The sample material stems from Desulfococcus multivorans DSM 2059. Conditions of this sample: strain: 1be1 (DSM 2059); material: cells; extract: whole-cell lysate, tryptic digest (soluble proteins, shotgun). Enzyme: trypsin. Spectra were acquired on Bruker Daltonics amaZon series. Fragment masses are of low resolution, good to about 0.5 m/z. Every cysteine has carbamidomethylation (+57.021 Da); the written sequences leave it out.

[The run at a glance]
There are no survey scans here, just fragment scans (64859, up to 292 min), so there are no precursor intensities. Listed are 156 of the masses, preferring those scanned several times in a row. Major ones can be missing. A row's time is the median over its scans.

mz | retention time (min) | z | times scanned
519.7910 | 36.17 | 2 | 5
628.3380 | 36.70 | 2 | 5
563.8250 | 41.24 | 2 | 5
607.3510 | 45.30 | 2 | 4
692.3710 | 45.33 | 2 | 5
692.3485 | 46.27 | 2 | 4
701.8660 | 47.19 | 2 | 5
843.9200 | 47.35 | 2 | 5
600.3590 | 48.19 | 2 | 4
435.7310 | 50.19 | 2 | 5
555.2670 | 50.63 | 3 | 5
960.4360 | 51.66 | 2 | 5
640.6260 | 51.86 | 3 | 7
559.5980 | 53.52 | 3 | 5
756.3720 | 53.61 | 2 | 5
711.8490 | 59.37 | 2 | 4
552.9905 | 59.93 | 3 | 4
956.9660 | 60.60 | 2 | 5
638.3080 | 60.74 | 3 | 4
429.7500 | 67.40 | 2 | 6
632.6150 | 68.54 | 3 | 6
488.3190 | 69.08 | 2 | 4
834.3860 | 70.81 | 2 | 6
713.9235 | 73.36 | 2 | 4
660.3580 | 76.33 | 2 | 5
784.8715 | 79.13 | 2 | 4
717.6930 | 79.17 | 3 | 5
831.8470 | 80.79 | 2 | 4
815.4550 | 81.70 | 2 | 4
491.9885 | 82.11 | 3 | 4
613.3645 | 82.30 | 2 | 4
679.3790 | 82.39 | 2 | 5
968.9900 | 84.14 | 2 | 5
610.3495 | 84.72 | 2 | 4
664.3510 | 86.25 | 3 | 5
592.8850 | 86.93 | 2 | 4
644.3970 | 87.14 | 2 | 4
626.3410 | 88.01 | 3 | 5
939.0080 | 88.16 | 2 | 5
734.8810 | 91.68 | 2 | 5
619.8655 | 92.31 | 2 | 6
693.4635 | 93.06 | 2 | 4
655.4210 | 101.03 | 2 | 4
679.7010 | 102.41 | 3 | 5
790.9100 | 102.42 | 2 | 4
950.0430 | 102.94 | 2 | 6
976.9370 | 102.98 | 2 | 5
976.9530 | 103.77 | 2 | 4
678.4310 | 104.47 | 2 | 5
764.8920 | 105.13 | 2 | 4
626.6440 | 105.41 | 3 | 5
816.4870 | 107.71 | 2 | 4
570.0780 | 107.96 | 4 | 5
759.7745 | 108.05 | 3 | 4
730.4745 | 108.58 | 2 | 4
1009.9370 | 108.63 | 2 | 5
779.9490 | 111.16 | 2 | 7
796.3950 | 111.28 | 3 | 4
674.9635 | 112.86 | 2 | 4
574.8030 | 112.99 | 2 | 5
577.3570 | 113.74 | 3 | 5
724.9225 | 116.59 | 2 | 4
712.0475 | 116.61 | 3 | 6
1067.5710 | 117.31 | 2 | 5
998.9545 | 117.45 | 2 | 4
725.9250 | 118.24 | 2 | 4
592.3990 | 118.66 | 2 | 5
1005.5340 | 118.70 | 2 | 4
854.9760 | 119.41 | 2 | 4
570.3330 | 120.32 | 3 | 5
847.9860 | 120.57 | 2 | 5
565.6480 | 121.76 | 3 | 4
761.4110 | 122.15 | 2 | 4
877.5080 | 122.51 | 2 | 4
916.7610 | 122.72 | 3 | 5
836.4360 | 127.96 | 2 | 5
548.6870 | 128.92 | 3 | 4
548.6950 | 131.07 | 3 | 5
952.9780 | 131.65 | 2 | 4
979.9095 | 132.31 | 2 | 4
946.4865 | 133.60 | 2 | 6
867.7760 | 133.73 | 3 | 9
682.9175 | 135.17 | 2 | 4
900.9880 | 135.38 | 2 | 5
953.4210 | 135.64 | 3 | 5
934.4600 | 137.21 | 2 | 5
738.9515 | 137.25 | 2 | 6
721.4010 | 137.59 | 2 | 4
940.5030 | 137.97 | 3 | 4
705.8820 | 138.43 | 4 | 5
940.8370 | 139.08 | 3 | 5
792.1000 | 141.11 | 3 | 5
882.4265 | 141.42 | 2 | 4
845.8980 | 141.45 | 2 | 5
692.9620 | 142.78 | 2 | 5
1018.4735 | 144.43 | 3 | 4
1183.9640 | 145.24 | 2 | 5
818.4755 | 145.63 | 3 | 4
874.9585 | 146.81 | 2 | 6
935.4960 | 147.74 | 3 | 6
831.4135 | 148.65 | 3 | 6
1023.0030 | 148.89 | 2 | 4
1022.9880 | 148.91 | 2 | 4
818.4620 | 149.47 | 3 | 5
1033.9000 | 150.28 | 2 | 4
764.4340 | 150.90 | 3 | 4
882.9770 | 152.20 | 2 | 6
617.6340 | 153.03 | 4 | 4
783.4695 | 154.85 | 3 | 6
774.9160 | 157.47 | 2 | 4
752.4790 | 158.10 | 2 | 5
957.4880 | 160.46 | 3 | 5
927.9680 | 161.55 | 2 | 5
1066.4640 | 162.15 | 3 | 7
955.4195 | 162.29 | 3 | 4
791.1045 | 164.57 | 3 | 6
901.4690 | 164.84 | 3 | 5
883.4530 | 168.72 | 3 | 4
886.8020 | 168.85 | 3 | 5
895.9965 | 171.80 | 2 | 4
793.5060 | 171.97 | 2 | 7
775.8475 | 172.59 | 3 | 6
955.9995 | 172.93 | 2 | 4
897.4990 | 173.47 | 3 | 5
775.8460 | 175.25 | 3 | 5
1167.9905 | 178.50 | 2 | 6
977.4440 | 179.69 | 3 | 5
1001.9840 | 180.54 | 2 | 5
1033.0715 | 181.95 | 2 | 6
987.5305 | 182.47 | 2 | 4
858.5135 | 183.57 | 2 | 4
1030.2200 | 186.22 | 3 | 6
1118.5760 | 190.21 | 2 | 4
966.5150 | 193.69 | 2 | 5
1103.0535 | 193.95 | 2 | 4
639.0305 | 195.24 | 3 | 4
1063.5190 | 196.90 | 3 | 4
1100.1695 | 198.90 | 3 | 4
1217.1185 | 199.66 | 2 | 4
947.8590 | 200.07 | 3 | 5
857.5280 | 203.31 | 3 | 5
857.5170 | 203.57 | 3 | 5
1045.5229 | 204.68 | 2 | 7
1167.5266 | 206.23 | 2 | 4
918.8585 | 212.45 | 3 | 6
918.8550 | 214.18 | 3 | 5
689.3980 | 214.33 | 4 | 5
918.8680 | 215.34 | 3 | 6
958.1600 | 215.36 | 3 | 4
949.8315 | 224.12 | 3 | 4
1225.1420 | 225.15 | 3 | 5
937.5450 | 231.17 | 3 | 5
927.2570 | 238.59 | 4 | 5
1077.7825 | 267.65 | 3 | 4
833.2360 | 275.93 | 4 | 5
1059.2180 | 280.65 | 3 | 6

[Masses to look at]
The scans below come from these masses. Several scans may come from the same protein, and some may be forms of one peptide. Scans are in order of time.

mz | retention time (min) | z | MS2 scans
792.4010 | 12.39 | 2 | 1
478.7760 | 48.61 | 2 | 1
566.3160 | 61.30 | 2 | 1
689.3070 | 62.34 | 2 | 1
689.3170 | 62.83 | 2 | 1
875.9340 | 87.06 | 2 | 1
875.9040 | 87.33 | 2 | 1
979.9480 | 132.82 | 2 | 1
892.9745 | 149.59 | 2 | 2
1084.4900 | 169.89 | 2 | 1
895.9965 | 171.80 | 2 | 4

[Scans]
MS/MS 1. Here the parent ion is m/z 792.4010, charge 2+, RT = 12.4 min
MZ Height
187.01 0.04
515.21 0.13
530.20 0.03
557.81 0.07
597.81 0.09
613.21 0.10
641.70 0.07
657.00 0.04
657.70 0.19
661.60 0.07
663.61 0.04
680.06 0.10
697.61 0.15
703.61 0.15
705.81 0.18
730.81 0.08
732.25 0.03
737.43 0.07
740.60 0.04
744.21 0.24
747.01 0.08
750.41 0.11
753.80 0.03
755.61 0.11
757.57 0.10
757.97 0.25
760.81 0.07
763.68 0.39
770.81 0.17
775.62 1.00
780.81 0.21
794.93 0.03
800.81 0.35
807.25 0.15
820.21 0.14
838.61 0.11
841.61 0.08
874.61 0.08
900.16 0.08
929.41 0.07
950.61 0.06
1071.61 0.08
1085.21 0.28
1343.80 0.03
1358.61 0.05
What each peak is: none
Plausible peptides: no reliable match

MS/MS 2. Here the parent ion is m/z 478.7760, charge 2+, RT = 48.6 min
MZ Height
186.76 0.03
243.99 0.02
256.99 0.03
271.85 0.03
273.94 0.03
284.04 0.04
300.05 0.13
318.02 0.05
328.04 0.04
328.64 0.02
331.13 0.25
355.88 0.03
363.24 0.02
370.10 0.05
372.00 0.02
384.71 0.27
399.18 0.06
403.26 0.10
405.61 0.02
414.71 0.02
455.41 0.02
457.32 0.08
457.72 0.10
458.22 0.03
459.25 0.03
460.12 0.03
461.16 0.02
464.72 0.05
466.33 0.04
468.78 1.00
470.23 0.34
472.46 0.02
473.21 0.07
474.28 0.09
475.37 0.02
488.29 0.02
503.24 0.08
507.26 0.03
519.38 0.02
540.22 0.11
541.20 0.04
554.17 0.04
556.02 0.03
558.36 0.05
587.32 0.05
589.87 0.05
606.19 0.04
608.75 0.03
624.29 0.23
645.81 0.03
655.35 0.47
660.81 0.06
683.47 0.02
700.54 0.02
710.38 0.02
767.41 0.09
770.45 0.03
What each peak is:
  403.26 y(3)+
  474.28 y(4)+
  587.32 y(5)+
  700.54 y(6)+
  370.10 b(4)+
  554.17 b(6)+
  466.33 b(5)-NH3+
  655.35 a(7)+
  470.23 precursor-H2O++
  475.37 y(4)+ M+1
Plausible peptides:
  AGQIIAEVR 85%
From: Probable nicotinate-nucleotide pyrophosphorylase [carboxylating] (dsmv_1874, S7TYS0)

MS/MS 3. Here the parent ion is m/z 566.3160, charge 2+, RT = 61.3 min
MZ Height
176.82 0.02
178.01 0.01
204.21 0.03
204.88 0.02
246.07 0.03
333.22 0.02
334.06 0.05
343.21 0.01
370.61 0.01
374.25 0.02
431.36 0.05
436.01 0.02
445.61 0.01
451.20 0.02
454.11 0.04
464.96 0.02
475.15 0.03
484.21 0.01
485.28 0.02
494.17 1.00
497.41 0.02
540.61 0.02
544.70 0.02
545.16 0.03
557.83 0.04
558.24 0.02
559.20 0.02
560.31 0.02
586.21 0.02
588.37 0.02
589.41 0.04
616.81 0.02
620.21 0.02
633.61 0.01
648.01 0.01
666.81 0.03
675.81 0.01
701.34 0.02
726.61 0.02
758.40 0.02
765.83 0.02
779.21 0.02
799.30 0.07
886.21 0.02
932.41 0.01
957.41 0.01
What each peak is:
  246.07 y(2)+
  431.36 y(4)+
  799.30 y(8)+
  436.01 y(9)++
Plausible peptides:
  M[Oxidation]NALALAGKAR 75%
From: VWFA domain-containing protein (dsmv_0151, S7TTQ5), if the peptide is right

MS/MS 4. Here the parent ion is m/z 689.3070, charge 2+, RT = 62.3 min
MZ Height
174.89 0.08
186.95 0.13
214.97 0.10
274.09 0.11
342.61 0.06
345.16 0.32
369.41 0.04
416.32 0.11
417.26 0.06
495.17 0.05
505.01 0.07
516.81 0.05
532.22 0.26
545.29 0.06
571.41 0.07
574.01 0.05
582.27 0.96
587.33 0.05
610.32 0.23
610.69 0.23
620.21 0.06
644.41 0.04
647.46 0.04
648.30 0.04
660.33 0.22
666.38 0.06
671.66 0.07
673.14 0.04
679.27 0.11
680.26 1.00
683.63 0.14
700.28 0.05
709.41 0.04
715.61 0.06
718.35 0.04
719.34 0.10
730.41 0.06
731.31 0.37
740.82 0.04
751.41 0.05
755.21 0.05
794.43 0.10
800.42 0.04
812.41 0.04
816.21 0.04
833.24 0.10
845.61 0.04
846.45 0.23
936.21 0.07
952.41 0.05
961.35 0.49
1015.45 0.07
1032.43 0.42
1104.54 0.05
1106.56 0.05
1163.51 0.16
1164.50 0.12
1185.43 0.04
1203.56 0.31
What each peak is:
  274.09 y(2)+
  345.16 y(3)+
  416.32 y(4)+
  545.29 y(5)+
  660.33 y(6)+
  731.31 y(7)+
  846.45 y(8)+
  961.35 y(9)+
  1032.43 y(10)+
  516.81 y(10)++
  1163.51 y(11)+
  582.27 y(11)++
  214.97 b(2)+
  532.22 b(5)+
  718.35 b(7)+
  833.24 b(8)+
  1104.54 b(11)+
  1203.56 b(12)+
  700.28 b(7)-H2O+
  1185.43 b(12)-H2O+
  680.26 precursor-H2O++
  1164.50 y(11)+ M+1
Plausible peptides:
  TLMADDADEAAVR 99%
From: Heavy-metal resistance protein (dsmv_1514, S7VEJ7)

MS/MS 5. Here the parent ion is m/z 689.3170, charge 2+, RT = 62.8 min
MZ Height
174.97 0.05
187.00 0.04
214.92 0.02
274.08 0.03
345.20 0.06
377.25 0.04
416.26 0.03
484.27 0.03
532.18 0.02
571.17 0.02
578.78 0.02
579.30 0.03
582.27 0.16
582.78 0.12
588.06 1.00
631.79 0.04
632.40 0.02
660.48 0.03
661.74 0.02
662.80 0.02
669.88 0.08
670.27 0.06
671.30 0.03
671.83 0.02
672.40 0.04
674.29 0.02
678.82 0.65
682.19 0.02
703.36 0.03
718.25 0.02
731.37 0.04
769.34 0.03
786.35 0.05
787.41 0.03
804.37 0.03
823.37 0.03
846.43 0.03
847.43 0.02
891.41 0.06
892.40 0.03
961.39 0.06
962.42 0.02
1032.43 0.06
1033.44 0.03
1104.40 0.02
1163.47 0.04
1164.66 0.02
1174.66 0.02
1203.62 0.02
The same precursor as scan 4 and at about the same time. Shared peaks include that scan's y(3)+, y(4)+, y(7)+, y(8)+, y(9)+, y(10)+, y(11)+ and y(11)++.
What each peak is:
  174.97 y(1)+
  274.08 y(2)+
  345.20 y(3)+
  416.26 y(4)+
  731.37 y(7)+
  846.43 y(8)+
  961.39 y(9)+
  1032.43 y(10)+
  1163.47 y(11)+
  582.27 y(11)++
  532.18 b(5)+
  718.25 b(7)+
  1104.40 b(11)+
  1203.62 b(12)+
  847.43 y(8)+ M+1
  1164.66 y(11)+ M+1
Plausible peptides:
  TLMADDADEAAVR 99%
From: Heavy-metal resistance protein (dsmv_1514, S7VEJ7)

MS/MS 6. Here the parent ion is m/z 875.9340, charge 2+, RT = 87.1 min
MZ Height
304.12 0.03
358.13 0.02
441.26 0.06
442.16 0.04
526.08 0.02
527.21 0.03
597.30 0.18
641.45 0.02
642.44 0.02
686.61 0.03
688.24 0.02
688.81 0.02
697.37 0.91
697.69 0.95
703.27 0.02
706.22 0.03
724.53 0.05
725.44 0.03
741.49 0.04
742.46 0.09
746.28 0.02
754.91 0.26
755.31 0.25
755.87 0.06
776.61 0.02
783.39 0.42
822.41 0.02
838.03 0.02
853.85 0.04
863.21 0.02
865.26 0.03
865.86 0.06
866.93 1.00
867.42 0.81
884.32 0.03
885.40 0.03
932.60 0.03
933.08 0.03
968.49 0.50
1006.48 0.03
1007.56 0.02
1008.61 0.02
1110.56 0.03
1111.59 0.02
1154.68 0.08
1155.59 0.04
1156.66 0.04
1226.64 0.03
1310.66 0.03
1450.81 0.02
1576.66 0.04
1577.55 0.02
What each peak is:
  304.12 y(2)+
  441.26 y(3)+
  641.45 y(5)+
  867.42 y(7)+
  968.49 y(8)+
  1154.68 y(9)+
  697.69 y(12)++
  754.91 y(13)++
  358.13 b(3)+
  597.30 b(6)+
  783.39 b(7)+
  884.32 b(8)+
  1110.56 b(10)+
  1310.66 b(12)+
  1576.66 b(14)+
  866.93 precursor-H2O++
  1111.59 b(10)+ M+1
  1155.59 y(9)+ M+1
  1577.55 b(14)+ M+1
Plausible peptides:
  IEDPAAWTPESIHER 99%
From: Ketose-bisphosphate aldolase class-II (dsmv_0439, S7UXR3)

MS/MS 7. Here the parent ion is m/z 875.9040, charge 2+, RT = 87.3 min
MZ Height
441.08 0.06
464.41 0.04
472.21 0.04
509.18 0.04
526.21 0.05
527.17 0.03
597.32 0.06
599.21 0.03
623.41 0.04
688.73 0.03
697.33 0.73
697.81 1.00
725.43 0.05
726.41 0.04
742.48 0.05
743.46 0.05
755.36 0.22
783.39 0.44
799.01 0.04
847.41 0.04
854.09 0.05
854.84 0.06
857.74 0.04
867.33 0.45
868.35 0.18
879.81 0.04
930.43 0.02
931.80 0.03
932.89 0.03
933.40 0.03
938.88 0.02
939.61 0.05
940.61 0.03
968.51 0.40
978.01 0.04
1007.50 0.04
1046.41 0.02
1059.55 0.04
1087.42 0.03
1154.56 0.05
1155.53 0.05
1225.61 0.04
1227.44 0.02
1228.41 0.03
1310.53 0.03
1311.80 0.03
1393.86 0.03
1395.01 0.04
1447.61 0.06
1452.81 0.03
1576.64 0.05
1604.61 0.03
The same precursor as scan 6 and at about the same time. Recurring here: scan 6's b(7)+, b(12)+, b(14)+, y(3)+, y(7)+, y(8)+, y(9)+ and y(12)++.
What each peak is:
  441.08 y(3)+
  867.33 y(7)+
  968.51 y(8)+
  1154.56 y(9)+
  1225.61 y(10)+
  1393.86 y(12)+
  697.81 y(12)++
  526.21 b(5)+
  597.32 b(6)+
  783.39 b(7)+
  1310.53 b(12)+
  1447.61 b(13)+
  1576.64 b(14)+
  623.41 y(5)-H2O+
  868.35 y(7)+ M+1
  1395.01 y(12)+ M+1
Plausible peptides:
  IEDPAAWTPESIHER 99%
From: Ketose-bisphosphate aldolase class-II (dsmv_0439, S7UXR3)

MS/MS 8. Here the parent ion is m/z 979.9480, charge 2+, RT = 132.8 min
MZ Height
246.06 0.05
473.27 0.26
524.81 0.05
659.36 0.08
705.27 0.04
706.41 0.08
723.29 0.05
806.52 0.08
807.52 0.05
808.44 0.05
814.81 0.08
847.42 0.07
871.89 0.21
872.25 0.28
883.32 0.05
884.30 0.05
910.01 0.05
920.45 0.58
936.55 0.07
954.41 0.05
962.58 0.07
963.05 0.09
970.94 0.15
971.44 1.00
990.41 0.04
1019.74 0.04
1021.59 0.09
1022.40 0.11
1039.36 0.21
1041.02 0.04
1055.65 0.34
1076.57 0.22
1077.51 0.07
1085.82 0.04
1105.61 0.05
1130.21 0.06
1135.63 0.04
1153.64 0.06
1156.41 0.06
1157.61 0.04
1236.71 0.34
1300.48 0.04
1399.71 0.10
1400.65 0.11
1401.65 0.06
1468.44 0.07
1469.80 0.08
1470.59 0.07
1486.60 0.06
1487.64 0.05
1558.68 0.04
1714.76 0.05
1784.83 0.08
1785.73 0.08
What each peak is:
  473.27 y(4)+
  659.36 y(5)+
  806.52 y(6)+
  920.45 y(7)+
  1019.74 y(8)+
  1076.57 y(9)+
  1236.71 y(10)+
  1399.71 y(11)+
  814.81 y(14)++
  872.25 y(16)++
  936.55 y(17)++
  723.29 b(8)+
  883.32 b(9)+
  1039.36 b(11)+
  1153.64 b(12)+
  1300.48 b(13)+
  1486.60 b(14)+
  1784.83 b(17)+
  705.27 b(8)-H2O+
  1021.59 b(11)-H2O+
  1022.40 b(11)-NH3+
  1135.63 b(12)-H2O+
  1468.44 b(14)-H2O+
  970.94 precursor-H2O++
  807.52 y(6)+ M+1
  1077.51 y(9)+ M+1
  1487.64 b(14)+ M+1
  1785.73 b(17)+ M+1
Plausible peptides:
  SEGGASAYCGVNFWNIAR 99%
From: Ketose-bisphosphate aldolase class-II (dsmv_0439, S7UXR3)

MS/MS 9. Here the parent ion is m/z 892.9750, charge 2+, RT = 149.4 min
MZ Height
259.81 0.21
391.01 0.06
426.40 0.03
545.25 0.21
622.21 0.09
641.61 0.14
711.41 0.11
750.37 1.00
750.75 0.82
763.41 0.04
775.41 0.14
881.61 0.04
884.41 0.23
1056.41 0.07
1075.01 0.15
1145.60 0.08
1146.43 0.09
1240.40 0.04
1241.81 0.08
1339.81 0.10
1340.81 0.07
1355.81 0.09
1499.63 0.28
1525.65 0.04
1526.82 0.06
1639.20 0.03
What each peak is:
  545.25 y(5)+
  775.41 y(7)+
  1145.60 y(11)+
  1499.63 y(14)+
  750.75 y(14)++
  711.41 b(7)+
  881.61 b(9)+
  1240.40 b(12)+
  1339.81 b(13)+
  1525.65 b(15)+
  1056.41 y(10)-H2O+
  622.21 b(6)-H2O+
  426.40 a(5)+
  1340.81 b(13)+ M+1
Plausible peptides:
  SVVPAWAGLETEVGEIK 99%
From: Ketose-bisphosphate aldolase class-II (dsmv_0439, S7UXR3)

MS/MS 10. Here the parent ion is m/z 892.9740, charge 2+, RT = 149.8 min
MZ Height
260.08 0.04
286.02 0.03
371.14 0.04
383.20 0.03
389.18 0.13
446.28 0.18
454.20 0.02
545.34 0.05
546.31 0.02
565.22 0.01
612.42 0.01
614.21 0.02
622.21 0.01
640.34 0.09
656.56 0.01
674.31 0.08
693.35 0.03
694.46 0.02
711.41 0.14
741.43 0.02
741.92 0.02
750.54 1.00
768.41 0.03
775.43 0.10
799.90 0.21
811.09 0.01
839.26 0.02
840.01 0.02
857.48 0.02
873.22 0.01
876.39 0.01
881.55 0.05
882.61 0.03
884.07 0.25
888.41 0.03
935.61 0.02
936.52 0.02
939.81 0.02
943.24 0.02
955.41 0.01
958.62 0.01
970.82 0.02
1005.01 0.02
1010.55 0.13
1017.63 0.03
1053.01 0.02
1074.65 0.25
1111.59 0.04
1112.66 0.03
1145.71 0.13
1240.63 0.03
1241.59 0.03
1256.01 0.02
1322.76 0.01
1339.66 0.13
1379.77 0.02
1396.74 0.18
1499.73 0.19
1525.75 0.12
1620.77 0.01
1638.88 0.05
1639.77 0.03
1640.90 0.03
Same precursor as scan 9 and at about the same time. Shared peaks include scan 9's b(12)+, b(13)+, b(15)+, y(5)+, y(7)+, y(11)+, y(14)+ and y(14)++.
What each peak is:
  260.08 y(2)+
  389.18 y(3)+
  446.28 y(4)+
  545.34 y(5)+
  674.31 y(6)+
  775.43 y(7)+
  1017.63 y(9)+
  1074.65 y(10)+
  1145.71 y(11)+
  1499.73 y(14)+
  750.54 y(14)++
  799.90 y(15)++
  383.20 b(4)+
  640.34 b(6)+
  711.41 b(7)+
  768.41 b(8)+
  881.55 b(9)+
  1010.55 b(10)+
  1111.59 b(11)+
  1240.63 b(12)+
  1339.66 b(13)+
  1396.74 b(14)+
  1525.75 b(15)+
  1638.88 b(16)+
  371.14 y(3)-H2O+
  693.35 b(7)-H2O+
  1379.77 b(14)-NH3+
  884.07 precursor-H2O++
  546.31 y(5)+ M+1
  694.46 b(7)-H2O+ M+1
  882.61 b(9)+ M+1
  1112.66 b(11)+ M+1
  1241.59 b(12)+ M+1
  1639.77 b(16)+ M+1
Plausible peptides:
  SVVPAWAGLETEVGEIK 99%
From: Ketose-bisphosphate aldolase class-II (dsmv_0439, S7UXR3)

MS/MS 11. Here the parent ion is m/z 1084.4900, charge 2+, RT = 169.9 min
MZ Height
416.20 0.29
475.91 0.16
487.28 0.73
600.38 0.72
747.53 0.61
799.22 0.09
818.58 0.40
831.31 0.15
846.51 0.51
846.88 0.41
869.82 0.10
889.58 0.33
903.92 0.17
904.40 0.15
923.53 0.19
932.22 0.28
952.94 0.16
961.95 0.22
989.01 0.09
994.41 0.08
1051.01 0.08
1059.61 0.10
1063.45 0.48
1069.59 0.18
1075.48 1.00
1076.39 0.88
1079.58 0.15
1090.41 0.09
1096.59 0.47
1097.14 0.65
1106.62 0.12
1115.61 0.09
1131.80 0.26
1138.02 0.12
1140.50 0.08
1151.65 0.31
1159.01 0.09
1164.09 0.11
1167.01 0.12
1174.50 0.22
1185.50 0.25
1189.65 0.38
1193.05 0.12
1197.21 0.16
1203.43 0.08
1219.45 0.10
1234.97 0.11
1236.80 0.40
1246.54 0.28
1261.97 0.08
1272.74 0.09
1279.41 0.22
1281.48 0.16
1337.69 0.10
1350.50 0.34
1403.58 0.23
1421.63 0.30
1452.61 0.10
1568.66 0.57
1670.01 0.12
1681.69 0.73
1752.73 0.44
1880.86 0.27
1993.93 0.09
What each peak is:
  416.20 y(3)+
  487.28 y(4)+
  600.38 y(5)+
  747.53 y(6)+
  818.58 y(7)+
  889.58 y(8)+
  1236.80 y(11)+
  1337.69 y(12)+
  846.51 y(15)++
  903.92 y(16)++
  831.31 b(7)+
  1063.45 b(9)+
  1279.41 b(11)+
  1350.50 b(12)+
  1421.63 b(13)+
  1568.66 b(14)+
  1681.69 b(15)+
  1752.73 b(16)+
  1880.86 b(17)+
  1993.93 b(18)+
  1403.58 b(13)-H2O+
  904.40 a(8)+
  1075.48 precursor-H2O++
Plausible peptides:
  DMDDPQETMSEAAFLAQLR 99%
From: Pyridine nucleotide-disulfide oxidoreductase, FAD/NAD(P)-binding domain containing protein (dsmv_2460, S7TSM6)

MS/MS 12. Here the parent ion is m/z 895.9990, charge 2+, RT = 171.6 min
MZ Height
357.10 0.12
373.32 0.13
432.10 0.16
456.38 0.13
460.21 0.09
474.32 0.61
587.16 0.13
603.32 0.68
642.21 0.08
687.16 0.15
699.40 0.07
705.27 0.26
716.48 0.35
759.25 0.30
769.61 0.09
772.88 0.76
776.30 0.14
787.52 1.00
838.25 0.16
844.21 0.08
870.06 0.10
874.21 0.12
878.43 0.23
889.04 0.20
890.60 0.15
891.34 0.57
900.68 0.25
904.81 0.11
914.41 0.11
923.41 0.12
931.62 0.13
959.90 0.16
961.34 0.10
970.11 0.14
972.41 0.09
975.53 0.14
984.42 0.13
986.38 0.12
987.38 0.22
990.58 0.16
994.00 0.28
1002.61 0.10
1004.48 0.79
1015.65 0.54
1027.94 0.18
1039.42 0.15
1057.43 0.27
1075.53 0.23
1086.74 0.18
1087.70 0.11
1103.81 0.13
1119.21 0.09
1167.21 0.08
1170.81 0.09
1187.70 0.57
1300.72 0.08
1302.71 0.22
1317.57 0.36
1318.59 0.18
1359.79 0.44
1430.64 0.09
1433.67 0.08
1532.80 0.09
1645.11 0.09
What each peak is:
  373.32 y(3)+
  474.32 y(4)+
  603.32 y(5)+
  716.48 y(6)+
  787.52 y(7)+
  900.68 y(8)+
  1015.65 y(9)+
  1086.74 y(10)+
  1187.70 y(11)+
  1302.71 y(12)+
  1359.79 y(13)+
  1430.64 y(14)+
  772.88 y(15)++
  432.10 b(4)+
  705.27 b(7)+
  776.30 b(8)+
  891.34 b(9)+
  1004.48 b(10)+
  1075.53 b(11)+
  1317.57 b(13)+
  456.38 y(4)-H2O+
  699.40 y(6)-NH3+
  587.16 b(6)-NH3+
  759.25 b(8)-NH3+
  986.38 b(10)-H2O+
  987.38 b(10)-NH3+
  1057.43 b(11)-H2O+
  1087.70 y(10)+ M+1
  1318.59 b(13)+ M+1
Plausible peptides:
  VFNAGDTADIAIETILK 99%
From: Ketose-bisphosphate aldolase class-II (dsmv_0439, S7UXR3)

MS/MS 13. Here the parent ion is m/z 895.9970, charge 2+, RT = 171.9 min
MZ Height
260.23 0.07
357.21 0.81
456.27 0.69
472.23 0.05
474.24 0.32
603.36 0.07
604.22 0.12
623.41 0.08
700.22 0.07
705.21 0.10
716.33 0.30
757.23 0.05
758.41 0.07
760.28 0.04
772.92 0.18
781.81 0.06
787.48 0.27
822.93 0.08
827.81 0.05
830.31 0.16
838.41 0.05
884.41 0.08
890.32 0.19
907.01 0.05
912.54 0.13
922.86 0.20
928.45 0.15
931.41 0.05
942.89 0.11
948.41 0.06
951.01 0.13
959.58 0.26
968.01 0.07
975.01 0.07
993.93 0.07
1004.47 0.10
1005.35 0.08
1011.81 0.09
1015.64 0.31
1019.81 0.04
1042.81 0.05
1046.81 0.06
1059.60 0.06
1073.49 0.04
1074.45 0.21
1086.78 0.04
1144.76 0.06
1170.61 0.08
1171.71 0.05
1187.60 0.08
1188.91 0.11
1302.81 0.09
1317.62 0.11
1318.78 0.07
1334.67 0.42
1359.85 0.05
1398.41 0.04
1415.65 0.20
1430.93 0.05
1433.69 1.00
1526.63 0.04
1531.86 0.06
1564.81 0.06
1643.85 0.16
The same precursor as scan 12 and at about the same time. The peaks in common include that scan's y(6)+, y(7)+, y(9)+, y(10)+, y(11)+, y(12)+, y(13)+ and y(15)++.
What each peak is:
  260.23 y(2)+
  474.24 y(4)+
  603.36 y(5)+
  716.33 y(6)+
  787.48 y(7)+
  1015.64 y(9)+
  1086.78 y(10)+
  1187.60 y(11)+
  1302.81 y(12)+
  1359.85 y(13)+
  772.92 y(15)++
  604.22 b(6)+
  705.21 b(7)+
  1004.47 b(10)+
  1317.62 b(13)+
  1531.86 b(15)+
  456.27 y(4)-H2O+
  472.23 b(5)-NH3+
  758.41 b(8)-H2O+
  1318.78 b(13)+ M+1
Plausible peptides:
  VFNAGDTADIAIETILK 99%
From: Ketose-bisphosphate aldolase class-II (dsmv_0439, S7UXR3)

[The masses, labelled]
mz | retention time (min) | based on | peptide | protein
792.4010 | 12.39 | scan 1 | unknown | -
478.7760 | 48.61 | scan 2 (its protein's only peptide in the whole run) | AGQIIAEVR | Probable nicotinate-nucleotide pyrophosphorylase [carboxylating] (S7TYS0) (rests on one peptide)
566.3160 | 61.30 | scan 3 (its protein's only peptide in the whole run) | M[Oxidation]NALALAGKAR (uncertain) | VWFA domain-containing protein (S7TTQ5), if the peptide is right (rests on one peptide)
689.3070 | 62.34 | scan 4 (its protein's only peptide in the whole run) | TLMADDADEAAVR | Heavy-metal resistance protein (S7VEJ7) (rests on one peptide)
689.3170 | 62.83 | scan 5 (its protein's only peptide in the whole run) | TLMADDADEAAVR | Heavy-metal resistance protein (S7VEJ7) (rests on one peptide)
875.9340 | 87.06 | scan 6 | IEDPAAWTPESIHER | Ketose-bisphosphate aldolase class-II (S7UXR3)
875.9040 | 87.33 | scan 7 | IEDPAAWTPESIHER | Ketose-bisphosphate aldolase class-II (S7UXR3)
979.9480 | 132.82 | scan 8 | SEGGASAYCGVNFWNIAR | Ketose-bisphosphate aldolase class-II (S7UXR3)
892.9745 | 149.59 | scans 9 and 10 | SVVPAWAGLETEVGEIK | Ketose-bisphosphate aldolase class-II (S7UXR3)
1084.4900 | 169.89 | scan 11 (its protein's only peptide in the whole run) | DMDDPQETMSEAAFLAQLR | Pyridine nucleotide-disulfide oxidoreductase, FAD/NAD(P)-binding domain containing protein (S7TSM6) (rests on one peptide)
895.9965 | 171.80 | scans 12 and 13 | VFNAGDTADIAIETILK | Ketose-bisphosphate aldolase class-II (S7UXR3)

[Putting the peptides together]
- Scans 6, 7, 8, 9, 10, 12 and 13: 4 peptides of Ketose-bisphosphate aldolase class-II (dsmv_0439, S7UXR3). These scans cover residues 77-94, 164-180, 365-381 and 394-408 of its 424 residues.